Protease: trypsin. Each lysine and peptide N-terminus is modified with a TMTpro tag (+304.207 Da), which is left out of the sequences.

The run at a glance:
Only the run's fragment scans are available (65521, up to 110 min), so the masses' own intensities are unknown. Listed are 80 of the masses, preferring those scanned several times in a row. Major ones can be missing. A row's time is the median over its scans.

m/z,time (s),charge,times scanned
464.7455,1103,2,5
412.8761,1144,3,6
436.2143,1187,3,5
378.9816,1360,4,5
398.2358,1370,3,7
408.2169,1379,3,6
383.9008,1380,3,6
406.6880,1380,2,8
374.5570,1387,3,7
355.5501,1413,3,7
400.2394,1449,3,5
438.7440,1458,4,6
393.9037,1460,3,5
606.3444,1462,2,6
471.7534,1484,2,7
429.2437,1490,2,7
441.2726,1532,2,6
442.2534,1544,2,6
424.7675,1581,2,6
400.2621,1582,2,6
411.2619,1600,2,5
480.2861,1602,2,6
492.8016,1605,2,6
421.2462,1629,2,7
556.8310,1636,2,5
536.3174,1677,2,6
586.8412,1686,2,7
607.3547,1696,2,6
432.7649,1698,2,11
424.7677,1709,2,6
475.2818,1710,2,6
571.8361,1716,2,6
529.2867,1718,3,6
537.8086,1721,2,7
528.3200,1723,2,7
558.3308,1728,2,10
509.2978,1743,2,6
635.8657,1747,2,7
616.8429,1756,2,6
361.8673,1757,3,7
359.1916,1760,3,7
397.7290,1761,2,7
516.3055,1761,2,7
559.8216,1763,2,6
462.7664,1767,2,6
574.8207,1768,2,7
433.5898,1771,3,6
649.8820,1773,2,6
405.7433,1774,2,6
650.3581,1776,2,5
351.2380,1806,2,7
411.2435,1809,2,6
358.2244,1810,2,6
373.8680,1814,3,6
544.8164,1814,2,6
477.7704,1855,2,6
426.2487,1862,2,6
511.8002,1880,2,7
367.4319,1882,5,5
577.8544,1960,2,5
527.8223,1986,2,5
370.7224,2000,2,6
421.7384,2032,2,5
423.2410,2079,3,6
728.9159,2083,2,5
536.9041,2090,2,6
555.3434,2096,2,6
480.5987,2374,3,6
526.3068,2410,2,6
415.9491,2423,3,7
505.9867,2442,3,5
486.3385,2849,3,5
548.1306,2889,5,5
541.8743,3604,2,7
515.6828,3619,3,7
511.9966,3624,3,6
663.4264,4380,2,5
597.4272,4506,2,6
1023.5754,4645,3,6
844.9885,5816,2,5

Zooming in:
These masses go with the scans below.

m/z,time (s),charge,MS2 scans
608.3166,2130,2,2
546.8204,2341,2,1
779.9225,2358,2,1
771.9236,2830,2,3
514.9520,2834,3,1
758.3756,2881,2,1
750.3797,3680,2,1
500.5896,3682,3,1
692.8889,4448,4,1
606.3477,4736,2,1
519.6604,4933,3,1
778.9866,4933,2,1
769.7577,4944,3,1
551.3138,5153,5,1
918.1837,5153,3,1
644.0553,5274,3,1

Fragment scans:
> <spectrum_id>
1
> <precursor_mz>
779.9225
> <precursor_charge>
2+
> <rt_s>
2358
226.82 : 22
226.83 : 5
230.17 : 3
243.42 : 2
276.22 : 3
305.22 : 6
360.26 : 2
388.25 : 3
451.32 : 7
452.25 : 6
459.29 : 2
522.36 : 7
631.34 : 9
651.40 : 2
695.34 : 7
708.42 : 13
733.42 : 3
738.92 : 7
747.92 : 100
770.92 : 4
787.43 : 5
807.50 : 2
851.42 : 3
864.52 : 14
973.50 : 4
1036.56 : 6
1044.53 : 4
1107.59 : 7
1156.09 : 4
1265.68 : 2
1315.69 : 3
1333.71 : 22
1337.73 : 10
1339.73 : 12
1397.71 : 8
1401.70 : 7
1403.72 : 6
Peptide call: M(ox)AGDGVGEAK (prob. 0.99)
Peak annotations:
- cleaved tag, 305.22
- y1, 451.32
- b1, 452.25
- b2-CH4SO, 459.29
- y2, 522.36
- b4-CH4SO, 631.34
- y3, 651.40
- b4, 695.34
- y4, 708.42
- parent-CH4SO^2, 747.92
- parent-H2O^2, 770.92
- b6-CH4SO, 787.43
- y5, 807.50
- b6, 851.42
- y6, 864.52
- b8-CH4SO, 973.50
- y8, 1036.56
- b9-CH4SO, 1044.53
- y9, 1107.59

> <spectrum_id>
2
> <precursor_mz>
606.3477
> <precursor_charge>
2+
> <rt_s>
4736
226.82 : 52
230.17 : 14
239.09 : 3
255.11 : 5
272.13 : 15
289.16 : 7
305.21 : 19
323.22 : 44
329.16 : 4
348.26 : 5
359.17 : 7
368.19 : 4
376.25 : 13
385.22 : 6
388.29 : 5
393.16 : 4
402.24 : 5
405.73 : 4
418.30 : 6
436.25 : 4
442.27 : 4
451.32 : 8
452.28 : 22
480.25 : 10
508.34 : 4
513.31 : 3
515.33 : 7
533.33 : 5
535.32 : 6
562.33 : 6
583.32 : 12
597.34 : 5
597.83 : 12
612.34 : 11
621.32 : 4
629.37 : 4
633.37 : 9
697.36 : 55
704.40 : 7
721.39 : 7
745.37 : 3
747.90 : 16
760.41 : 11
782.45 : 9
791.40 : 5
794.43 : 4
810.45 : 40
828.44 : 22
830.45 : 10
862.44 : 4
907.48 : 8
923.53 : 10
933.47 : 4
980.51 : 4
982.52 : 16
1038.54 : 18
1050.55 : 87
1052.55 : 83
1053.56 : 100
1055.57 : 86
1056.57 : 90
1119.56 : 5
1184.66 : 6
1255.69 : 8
Peptide call: FMNLLNR (prob. 0.75)
Peak annotations:
- y2-NH3, 272.13
- y2, 289.16
- cleaved tag, 305.21
- int. MNL, 359.17
- y3-NH3, 385.22
- y3, 402.24
- b1, 452.28
- y4, 515.33
- b2, 583.32
- parent-H2O^2, 597.34
- parent-NH3^2, 597.83
- y5-NH3, 612.34
- y5, 629.37
- b3, 697.36
- y6, 760.41
- a4, 782.45
- b4, 810.45
- b5, 923.53

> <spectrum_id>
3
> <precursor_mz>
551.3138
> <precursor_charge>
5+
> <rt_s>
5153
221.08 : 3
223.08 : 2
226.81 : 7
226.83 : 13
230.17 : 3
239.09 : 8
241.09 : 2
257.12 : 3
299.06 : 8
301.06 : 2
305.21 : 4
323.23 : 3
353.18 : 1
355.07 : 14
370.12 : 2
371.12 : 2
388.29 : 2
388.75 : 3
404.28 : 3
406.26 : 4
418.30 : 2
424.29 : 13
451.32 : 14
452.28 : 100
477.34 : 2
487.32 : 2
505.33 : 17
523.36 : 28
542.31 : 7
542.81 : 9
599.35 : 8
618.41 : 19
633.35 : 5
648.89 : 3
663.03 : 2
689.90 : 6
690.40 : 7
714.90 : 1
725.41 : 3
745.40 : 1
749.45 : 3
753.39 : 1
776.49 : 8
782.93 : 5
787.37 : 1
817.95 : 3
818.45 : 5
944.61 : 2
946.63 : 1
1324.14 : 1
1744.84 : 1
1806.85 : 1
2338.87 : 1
Peptide call: TVLMQQIANAITHNHPEVK (prob. 0.99)
Peak annotations:
- int. ANA, 257.12
- cleaved tag, 305.21
- y4^2, 388.75
- b1, 406.26
- y1, 451.32
- a2, 477.34
- b2-H2O, 487.32
- b2, 505.33
- b3, 618.41
- y8^2, 633.35
- y9^2, 689.90
- y9^2 13C, 690.40
- y10^2, 725.41
- b4, 749.45
- y4, 776.49
- y12^2, 817.95
- y12^2 13C, 818.45

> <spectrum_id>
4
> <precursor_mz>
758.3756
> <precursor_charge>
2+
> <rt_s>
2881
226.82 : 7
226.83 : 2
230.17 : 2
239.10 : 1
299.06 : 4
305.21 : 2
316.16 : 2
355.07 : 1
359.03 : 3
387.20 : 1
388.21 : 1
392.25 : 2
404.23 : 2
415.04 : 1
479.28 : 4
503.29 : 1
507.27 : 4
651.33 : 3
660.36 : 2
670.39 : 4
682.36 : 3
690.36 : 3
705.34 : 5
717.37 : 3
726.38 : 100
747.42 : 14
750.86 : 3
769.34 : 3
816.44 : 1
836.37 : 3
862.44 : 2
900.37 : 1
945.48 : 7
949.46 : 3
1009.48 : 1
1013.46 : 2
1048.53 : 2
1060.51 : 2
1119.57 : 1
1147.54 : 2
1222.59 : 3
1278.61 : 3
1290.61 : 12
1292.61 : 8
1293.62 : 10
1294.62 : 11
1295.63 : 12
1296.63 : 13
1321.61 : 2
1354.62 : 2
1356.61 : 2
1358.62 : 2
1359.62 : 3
Peptide call: SDM(ox)DMIVAGTR (prob. 0.90)
Peak annotations:
- cleaved tag, 305.21
- y3-NH3, 316.16
- y4-NH3, 387.20
- b1, 392.25
- y4, 404.23
- a2, 479.28
- y5, 503.29
- b2, 507.27
- b4-CH4SO, 705.34
- parent-CH4SO^2, 726.38
- y7, 747.42
- b4, 769.34
- b5-CH4SO, 836.37
- y8, 862.44
- b5, 900.37
- y9-CH4SO, 945.48
- b6-CH4SO, 949.46
- y9, 1009.48
- b6, 1013.46
- b7-CH4SO, 1048.53
- y10-CH4SO, 1060.51
- b8-CH4SO, 1119.57
- b9-H2O, 1222.59

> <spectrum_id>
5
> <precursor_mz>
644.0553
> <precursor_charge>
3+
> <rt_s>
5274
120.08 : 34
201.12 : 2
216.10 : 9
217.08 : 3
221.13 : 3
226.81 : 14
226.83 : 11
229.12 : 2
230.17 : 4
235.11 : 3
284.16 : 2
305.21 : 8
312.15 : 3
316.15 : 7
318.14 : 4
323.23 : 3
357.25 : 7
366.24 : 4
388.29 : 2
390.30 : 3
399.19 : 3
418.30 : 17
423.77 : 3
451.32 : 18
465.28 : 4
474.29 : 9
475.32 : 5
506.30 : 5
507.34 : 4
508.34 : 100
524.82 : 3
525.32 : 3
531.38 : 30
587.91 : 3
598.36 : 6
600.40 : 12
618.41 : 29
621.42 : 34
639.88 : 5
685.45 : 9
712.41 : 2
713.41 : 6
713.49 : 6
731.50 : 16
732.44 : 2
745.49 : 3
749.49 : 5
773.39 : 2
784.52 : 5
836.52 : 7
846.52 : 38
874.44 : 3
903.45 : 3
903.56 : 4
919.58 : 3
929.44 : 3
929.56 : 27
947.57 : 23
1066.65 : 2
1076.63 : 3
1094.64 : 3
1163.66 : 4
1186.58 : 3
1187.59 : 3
Peptide call: LISLDTFSQLGK (prob. 0.99)
Peak annotations:
- F immonium, 120.08
- int. IS, 201.12
- int. SQ, 216.10
- int. DT, 217.08
- int. LD, 229.12
- int. FS, 235.11
- cleaved tag, 305.21
- int. SLD, 316.15
- a1, 390.30
- b1, 418.30
- y1, 451.32
- y2, 508.34
- b2, 531.38
- b3-H2O, 600.40
- b3, 618.41
- y3, 621.42
- b4-H2O, 713.49
- b4, 731.50
- y4, 749.49
- y5, 836.52
- b5, 846.52
- a6, 919.58
- b6-H2O, 929.56
- b6, 947.57
- a7, 1066.65
- b7-H2O, 1076.63
- b7, 1094.64
- b8-H2O, 1163.66
Probable second peptide in the scan: GLPLVLLTNYPSQTGQDLANR (4+, m/z 644.36): b2 475.32, b4 685.45, y7 773.39, b5 784.52, y8 874.44, y11 1186.58

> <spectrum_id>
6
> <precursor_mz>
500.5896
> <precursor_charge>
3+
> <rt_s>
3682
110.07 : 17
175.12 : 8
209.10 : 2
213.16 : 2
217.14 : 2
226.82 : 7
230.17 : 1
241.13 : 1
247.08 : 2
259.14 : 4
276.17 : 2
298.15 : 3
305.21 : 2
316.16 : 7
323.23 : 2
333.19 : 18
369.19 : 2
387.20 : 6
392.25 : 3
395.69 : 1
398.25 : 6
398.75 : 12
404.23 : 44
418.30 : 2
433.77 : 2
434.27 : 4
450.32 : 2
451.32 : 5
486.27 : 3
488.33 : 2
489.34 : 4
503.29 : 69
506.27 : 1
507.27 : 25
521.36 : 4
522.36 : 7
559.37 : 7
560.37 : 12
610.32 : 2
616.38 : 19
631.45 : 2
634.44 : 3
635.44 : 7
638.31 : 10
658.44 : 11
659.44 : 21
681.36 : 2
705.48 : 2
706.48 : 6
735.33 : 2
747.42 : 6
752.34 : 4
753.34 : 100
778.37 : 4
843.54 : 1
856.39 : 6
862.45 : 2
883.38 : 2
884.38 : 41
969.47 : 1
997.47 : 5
Compared with scan 4, the neutral mass is about 15.99 Da lighter. Recurring here: that scan's b1, b2, y4, y5, y7 and y8. Shifted by that mass: scan 4's b4 to 753.34, b5 to 884.38, b6 to 997.47.
Peptide call: SDMDMIVAGTR (prob. 0.99)
Peak annotations:
- y1, 175.12
- int. IV, 213.16
- int. DM, 247.08
- y2-NH3, 259.14
- y2, 276.17
- cleaved tag, 305.21
- y3-NH3, 316.16
- y3, 333.19
- y4-NH3, 387.20
- b1, 392.25
- y4, 404.23
- y5-NH3, 486.27
- y5, 503.29
- b2, 507.27
- a3, 610.32
- y6, 616.38
- b3, 638.31
- b4-H2O, 735.33
- y7, 747.42
- b4, 753.34
- a5, 856.39
- y8, 862.45
- b5, 884.38
- a6, 969.47
- b6, 997.47
Probable second peptide in the scan: LAAVHALAK (3+, m/z 501.33): y1 451.32, b2 489.34, y2 522.36, b3 560.37, y3 635.44, b4 659.44, y4 706.48, y5 843.54

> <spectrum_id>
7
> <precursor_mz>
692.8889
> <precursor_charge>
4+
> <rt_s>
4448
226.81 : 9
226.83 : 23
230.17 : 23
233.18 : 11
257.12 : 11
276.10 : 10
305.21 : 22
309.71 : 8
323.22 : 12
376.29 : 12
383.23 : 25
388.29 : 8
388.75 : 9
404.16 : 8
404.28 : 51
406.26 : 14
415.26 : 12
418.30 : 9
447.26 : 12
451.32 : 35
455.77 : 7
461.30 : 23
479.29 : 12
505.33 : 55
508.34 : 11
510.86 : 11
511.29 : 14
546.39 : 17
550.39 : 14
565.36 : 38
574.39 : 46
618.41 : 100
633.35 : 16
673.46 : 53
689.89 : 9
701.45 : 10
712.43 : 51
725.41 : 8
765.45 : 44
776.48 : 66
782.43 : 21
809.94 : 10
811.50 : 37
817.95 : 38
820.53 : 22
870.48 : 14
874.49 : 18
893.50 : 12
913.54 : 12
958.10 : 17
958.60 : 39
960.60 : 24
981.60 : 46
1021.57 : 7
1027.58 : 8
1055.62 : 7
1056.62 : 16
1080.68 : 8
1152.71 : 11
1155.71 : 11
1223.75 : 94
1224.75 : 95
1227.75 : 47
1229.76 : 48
Against scan 3, this peptide measures about 15.99 Da heavier. Shared peaks include that scan's b3, y1, y4, y4^2, y8^2, y9^2, y10^2 and y12^2. Moved by the same mass: that scan's b4 to 765.45.
Peptide call: TVLM(ox)QQIANAITHNHPEVK (prob. 0.99)
Peak annotations:
- int. ANA, 257.12
- cleaved tag, 305.21
- y4^2, 388.75
- int. M(ox)QQ, 404.16
- b1, 406.26
- y1, 451.32
- b2, 505.33
- y2, 550.39
- b3, 618.41
- y8^2, 633.35
- y9^2, 689.89
- b4-CH4SO, 701.45
- y10^2, 725.41
- b4, 765.45
- y4, 776.48
- y11^2, 782.43
- y12^2, 817.95
- y13^2, 874.49
- b5, 893.50
- y5, 913.54
- b6, 1021.57
- y6, 1027.58
Probable second peptide in the scan: VGIVFGGK (2+, m/z 692.94): b2 461.30, y2 508.34, y3 565.36, b3 574.39, b4 673.46, y4 712.43, y5 811.50, b5 820.53, y7 981.60

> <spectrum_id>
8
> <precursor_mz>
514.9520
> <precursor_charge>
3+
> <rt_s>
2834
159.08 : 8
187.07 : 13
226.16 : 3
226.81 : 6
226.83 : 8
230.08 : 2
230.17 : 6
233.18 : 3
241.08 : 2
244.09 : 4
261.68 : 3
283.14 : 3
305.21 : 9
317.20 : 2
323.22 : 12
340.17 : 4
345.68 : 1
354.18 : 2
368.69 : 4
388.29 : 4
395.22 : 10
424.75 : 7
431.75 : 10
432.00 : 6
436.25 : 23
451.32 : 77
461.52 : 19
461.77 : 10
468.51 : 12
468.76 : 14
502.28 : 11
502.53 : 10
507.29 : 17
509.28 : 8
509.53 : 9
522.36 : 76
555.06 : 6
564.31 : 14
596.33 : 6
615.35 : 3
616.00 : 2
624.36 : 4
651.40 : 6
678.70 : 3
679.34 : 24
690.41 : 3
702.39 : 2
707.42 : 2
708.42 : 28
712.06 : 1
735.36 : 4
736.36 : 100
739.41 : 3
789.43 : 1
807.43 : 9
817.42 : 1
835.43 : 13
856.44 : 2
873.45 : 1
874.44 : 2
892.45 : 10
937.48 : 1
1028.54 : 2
Relative to scan 1, the neutral mass is about 16.00 Da lighter. The peaks in common include that scan's y1, y2, y3 and y4. Shifted by that mass: scan 1's b1 to 436.25, b4 to 679.34, b6 to 835.43.
Peptide call: MAGDGVGEAK (prob. 0.99)
Peak annotations:
- int. GE-CO, 159.08
- int. GE, 187.07
- y1^2, 226.16
- int. GDG, 230.08
- int. AGD, 244.09
- y2^2, 261.68
- cleaved tag, 305.21
- y3-H2O^2, 317.20
- b1, 436.25
- y1, 451.32
- b2, 507.29
- parent-NH3^3, 509.28
- y2, 522.36
- b3, 564.31
- y3, 651.40
- b4, 679.34
- y4-H2O, 690.41
- y4, 708.42
- b5, 736.36
- a6, 807.43
- b6-H2O, 817.42
- b6, 835.43
- b7-H2O, 874.44
- b7, 892.45

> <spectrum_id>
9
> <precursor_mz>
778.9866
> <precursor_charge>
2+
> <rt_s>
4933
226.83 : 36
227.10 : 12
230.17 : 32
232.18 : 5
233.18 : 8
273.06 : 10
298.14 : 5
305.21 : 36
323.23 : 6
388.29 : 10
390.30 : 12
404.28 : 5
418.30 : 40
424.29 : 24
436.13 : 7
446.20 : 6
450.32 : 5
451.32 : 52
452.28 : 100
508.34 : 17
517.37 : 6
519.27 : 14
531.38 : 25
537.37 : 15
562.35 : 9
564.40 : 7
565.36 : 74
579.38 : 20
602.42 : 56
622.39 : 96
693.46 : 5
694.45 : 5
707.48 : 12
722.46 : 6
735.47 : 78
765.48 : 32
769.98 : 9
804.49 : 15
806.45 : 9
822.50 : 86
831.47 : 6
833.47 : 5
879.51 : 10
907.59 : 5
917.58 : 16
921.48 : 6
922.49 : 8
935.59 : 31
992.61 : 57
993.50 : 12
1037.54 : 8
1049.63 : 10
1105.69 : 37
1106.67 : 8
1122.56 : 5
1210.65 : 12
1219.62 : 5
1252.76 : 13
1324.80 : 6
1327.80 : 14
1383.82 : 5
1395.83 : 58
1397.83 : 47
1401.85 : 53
Peptide call: FIGLSLGGGK (prob. 0.99)
Peak annotations:
- cleaved tag, 305.21
- a1, 424.29
- y1, 451.32
- b1, 452.28
- y2, 508.34
- a2, 537.37
- b2, 565.36
- b3, 622.39
- a4, 707.48
- b4, 735.47
- parent-H2O^2, 769.98
- b5-H2O, 804.49
- b5, 822.50
- a6, 907.59
- b6-H2O, 917.58
- b6, 935.59
- b7, 992.61
- b8, 1049.63
- y9, 1105.69

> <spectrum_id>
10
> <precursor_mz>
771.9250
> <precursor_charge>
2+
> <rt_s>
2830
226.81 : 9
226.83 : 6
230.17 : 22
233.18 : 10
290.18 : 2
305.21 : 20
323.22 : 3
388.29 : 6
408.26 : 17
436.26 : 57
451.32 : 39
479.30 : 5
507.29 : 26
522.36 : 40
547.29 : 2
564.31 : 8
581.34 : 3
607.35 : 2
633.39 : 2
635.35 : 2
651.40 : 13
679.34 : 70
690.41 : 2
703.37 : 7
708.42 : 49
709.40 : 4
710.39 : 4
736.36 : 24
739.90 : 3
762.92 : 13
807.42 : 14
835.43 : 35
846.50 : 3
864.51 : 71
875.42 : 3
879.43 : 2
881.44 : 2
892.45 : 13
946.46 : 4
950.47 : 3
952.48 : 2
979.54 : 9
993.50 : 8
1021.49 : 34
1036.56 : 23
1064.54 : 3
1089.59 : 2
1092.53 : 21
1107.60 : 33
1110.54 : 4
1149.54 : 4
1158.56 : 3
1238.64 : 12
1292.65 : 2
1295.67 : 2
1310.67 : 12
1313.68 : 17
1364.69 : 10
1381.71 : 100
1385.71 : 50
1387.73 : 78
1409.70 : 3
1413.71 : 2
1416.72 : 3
Same neutral mass as scan 8, at another charge and at about the same time. Shared peaks include that scan's b4, b5, b6, b7, y1, y2, y3 and y4.
Peptide call: MAGDGVGEAK (prob. 0.99)
Peak annotations:
- cleaved tag, 305.21
- a1, 408.26
- b1, 436.26
- y1, 451.32
- a2, 479.30
- b2, 507.29
- y2, 522.36
- b3, 564.31
- y3-H2O, 633.39
- y3, 651.40
- b4, 679.34
- y4-H2O, 690.41
- y4, 708.42
- b5, 736.36
- parent-H2O^2, 762.92
- b6, 835.43
- y6-H2O, 846.50
- y6, 864.51
- b7, 892.45
- y7, 979.54
- a8, 993.50
- b8, 1021.49
- y8, 1036.56
- a9, 1064.54
- y9-H2O, 1089.59
- b9, 1092.53
- y9, 1107.60

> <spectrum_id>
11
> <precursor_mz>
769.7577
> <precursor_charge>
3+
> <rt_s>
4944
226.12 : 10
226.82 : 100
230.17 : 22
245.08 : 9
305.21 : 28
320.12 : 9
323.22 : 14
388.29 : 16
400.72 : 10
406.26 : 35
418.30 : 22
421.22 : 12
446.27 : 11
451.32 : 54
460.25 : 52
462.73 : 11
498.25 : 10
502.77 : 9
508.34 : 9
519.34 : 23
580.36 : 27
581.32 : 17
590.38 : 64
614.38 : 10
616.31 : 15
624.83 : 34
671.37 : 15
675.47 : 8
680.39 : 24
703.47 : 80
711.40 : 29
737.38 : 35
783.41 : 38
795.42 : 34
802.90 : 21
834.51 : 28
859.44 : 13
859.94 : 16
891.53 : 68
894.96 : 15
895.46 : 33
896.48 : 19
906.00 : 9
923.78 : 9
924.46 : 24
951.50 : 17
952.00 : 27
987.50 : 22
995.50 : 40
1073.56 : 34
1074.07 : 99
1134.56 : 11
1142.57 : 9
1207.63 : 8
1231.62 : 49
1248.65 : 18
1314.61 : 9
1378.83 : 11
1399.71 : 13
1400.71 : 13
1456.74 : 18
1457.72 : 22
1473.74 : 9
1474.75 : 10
Peptide call: TIALMGPAPFGFPSRPSTR (prob. 0.99)
Peak annotations:
- int. GPA, 226.12
- cleaved tag, 305.21
- y7^2, 400.72
- b1, 406.26
- y4, 460.25
- y9^2, 502.77
- b2, 519.34
- b3, 590.38
- y11-NH3^2, 616.31
- y11^2, 624.83
- a4, 675.47
- b4, 703.47
- y14^2, 737.38
- y7-NH3, 783.41
- y15^2, 802.90
- b5, 834.51
- y16^2, 859.44
- y16^2 13C, 859.94
- b6, 891.53
- y17^2, 894.96
- y17^2 13C, 895.46
- y18^2, 951.50
- y18^2 13C, 952.00
- y9-NH3, 987.50
- y10-NH3, 1134.56
- y11-NH3, 1231.62
- y11, 1248.65
- y13-NH3, 1399.71
- y13-NH3 13C, 1400.71
- y14-NH3, 1456.74
- y14, 1473.74
- y14 13C, 1474.75
Probable second peptide in the scan: FEVDEAFDGVNAMEK (3+, m/z 770.39): y1 451.32, y2 580.36, b2 581.32, b3 680.39, y3 711.40, b4 795.42, y5 896.48, b5 924.46, b6 995.50, b7 1142.57, b9 1314.61

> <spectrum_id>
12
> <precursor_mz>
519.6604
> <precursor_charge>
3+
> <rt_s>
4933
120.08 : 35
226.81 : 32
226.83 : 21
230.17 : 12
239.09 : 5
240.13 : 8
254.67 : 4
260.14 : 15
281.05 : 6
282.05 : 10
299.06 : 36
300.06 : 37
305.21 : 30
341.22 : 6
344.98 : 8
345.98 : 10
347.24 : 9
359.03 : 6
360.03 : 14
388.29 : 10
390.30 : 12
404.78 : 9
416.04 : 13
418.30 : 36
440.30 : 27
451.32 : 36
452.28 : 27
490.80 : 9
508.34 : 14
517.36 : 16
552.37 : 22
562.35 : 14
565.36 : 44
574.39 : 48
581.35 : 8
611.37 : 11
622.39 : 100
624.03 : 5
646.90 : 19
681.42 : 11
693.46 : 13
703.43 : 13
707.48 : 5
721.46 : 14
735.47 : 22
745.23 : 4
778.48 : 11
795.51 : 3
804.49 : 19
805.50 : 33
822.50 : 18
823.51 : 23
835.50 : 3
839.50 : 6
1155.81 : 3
Same neutral mass as scan 9, in a different charge state and at about the same time. Shared peaks include scan 9's b1, b2, b3, b4, b5, y1 and y2.
Peptide call: FIGLSLGGGK (prob. 0.98)
Peak annotations:
- F immonium, 120.08
- y2^2, 254.67
- cleaved tag, 305.21
- y1, 451.32
- b1, 452.28
- y2, 508.34
- b2, 565.36
- b3, 622.39
- a4, 707.48
- b4, 735.47
- b5-H2O, 804.49
- b5, 822.50

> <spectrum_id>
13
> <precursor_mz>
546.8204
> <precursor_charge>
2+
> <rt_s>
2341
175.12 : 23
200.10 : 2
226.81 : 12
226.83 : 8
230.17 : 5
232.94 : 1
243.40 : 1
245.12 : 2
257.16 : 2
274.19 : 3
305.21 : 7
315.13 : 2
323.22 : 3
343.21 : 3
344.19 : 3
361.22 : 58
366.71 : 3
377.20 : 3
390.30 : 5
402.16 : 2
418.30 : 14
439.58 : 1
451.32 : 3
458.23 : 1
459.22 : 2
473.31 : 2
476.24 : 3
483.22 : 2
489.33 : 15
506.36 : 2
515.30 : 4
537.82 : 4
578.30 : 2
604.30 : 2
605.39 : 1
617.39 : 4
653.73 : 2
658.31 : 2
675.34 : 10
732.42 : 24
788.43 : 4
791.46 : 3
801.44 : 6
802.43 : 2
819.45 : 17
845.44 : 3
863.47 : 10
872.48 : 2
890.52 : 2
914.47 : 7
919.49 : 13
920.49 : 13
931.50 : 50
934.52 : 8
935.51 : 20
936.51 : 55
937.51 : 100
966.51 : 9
Peptide call: LAQDSVR (prob. 0.99)
Peak annotations:
- y1, 175.12
- y2-NH3, 257.16
- y2, 274.19
- cleaved tag, 305.21
- int. AQD, 315.13
- y3-H2O, 343.21
- y3-NH3, 344.19
- y3, 361.22
- a1, 390.30
- int. AQDS, 402.16
- b1, 418.30
- y4-H2O, 458.23
- y4-NH3, 459.22
- y4, 476.24
- b2, 489.33
- parent-H2O^2, 537.82
- y5, 604.30
- b3, 617.39
- y6-NH3, 658.31
- y6, 675.34
- b4, 732.42
- a5, 791.46
- b5-H2O, 801.44
- b5-NH3, 802.43
- b5, 819.45

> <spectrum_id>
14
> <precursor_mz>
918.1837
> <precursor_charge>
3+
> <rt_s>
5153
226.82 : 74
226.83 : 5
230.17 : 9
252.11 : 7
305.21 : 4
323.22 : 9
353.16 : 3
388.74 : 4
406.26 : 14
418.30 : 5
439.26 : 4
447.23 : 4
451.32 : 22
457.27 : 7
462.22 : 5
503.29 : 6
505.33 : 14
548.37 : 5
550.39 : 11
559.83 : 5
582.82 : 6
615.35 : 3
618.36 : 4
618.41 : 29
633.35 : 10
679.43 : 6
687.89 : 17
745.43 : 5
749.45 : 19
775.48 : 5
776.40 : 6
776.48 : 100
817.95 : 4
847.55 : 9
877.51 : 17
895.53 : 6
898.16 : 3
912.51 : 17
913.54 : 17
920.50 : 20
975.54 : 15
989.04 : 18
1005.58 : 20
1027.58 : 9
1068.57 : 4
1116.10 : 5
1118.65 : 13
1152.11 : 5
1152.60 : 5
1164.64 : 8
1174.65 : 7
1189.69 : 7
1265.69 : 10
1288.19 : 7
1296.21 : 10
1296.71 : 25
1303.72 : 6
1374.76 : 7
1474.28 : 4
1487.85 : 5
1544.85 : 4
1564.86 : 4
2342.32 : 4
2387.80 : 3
Same neutral mass as scan 3, in a different charge state and at about the same time. The peaks in common include scan 3's b2, b3, b4, y1, y4, y4^2, y8^2 and y12^2.
Peptide call: TVLMQQIANAITHNHPEVK (prob. 0.99)
Peak annotations:
- int. HN, 252.11
- cleaved tag, 305.21
- int. THN, 353.16
- y4^2, 388.74
- b1, 406.26
- y1, 451.32
- y5^2, 457.27
- b2, 505.33
- y2, 550.39
- y7^2, 582.82
- b3, 618.41
- y8^2, 633.35
- y3, 679.43
- b4, 749.45
- y4, 776.48
- y12^2, 817.95
- b5, 877.51
- y5-H2O, 895.53
- parent-NH3^3, 912.51
- y5, 913.54
- b14^2, 920.50
- b15^2, 989.04
- b6, 1005.58
- y6, 1027.58
- y17-NH3^2, 1116.10
- b7, 1118.65
- y7, 1164.64
- b8, 1189.69
- y8, 1265.69
- b9, 1303.72
- b10, 1374.76
- b11, 1487.85

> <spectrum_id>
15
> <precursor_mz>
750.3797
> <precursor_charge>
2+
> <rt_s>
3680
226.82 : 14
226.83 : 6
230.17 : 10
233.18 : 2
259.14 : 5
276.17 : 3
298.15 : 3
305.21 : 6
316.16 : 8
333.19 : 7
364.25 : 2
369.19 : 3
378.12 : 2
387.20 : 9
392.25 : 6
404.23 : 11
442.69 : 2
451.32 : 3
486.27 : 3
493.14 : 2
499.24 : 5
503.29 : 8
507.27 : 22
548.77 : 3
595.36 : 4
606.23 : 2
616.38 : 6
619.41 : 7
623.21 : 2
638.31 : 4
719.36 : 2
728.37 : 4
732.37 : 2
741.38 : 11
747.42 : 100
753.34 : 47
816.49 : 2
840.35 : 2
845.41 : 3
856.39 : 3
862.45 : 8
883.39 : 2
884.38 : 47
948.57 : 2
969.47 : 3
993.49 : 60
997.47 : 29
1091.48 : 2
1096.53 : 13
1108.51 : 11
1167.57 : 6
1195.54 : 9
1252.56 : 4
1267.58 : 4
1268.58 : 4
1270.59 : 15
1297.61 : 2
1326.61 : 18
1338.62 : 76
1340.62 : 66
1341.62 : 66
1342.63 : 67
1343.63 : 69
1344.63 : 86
Same neutral mass as scan 6, in a different charge state and at about the same time. The peaks in common include scan 6's b6, y2, y3, y4, y5, y6, y7 and y8.
Peptide call: SDMDMIVAGTR (prob. 0.99)
Peak annotations:
- y2-NH3, 259.14
- y2, 276.17
- cleaved tag, 305.21
- y3-NH3, 316.16
- y3, 333.19
- a1, 364.25
- int. MDM, 378.12
- y4-NH3, 387.20
- b1, 392.25
- y4, 404.23
- y5-NH3, 486.27
- int. DMDM, 493.14
- y5, 503.29
- b2, 507.27
- y6, 616.38
- b3, 638.31
- parent-H2O^2, 741.38
- y7, 747.42
- b4, 753.34
- y8-NH3, 845.41
- a5, 856.39
- y8, 862.45
- b5, 884.38
- a6, 969.47
- y9, 993.49
- b6, 997.47
- y10-NH3, 1091.48
- b7, 1096.53
- y10, 1108.51
- b8, 1167.57

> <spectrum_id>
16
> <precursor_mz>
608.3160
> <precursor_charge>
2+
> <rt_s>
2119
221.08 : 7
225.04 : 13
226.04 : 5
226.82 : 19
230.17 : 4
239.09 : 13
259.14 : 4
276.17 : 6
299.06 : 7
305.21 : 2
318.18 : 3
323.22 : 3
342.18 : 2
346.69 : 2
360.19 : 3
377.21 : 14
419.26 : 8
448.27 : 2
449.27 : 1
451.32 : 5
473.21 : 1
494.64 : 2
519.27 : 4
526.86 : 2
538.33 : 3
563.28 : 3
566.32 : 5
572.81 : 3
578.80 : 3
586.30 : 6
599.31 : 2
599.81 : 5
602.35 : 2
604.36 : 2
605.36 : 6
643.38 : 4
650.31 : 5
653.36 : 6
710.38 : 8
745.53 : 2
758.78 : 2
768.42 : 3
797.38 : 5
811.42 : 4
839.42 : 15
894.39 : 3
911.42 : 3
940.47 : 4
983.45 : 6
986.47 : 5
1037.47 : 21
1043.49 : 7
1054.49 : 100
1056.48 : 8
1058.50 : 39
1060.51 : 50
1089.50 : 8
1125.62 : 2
Peptide call: NFSGETTR (prob. 0.99)
Peak annotations:
- y2-NH3, 259.14
- y2, 276.17
- cleaved tag, 305.21
- y3-NH3, 360.19
- y3, 377.21
- b1, 419.26
- a2, 538.33
- y5, 563.28
- b2, 566.32
- parent-H2O^2, 599.31
- parent-NH3^2, 599.81
- y6, 650.31
- b3, 653.36
- b4, 710.38
- y7, 797.38
- a5, 811.42
- b5, 839.42
- b6, 940.47

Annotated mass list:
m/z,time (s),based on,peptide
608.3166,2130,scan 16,NFSGETTR
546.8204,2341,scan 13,LAQDSVR
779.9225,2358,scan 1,M(ox)AGDGVGEAK
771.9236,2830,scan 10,MAGDGVGEAK
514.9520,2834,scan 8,MAGDGVGEAK
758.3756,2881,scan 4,SDM(ox)DMIVAGTR
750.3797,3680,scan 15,SDMDMIVAGTR
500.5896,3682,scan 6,SDMDMIVAGTR
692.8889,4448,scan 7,TVLM(ox)QQIANAITHNHPEVK
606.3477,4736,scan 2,FMNLLNR (uncertain)
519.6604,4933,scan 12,FIGLSLGGGK
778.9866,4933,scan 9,FIGLSLGGGK
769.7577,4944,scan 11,TIALMGPAPFGFPSRPSTR
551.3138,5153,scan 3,TVLMQQIANAITHNHPEVK
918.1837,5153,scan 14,TVLMQQIANAITHNHPEVK
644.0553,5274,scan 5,LISLDTFSQLGK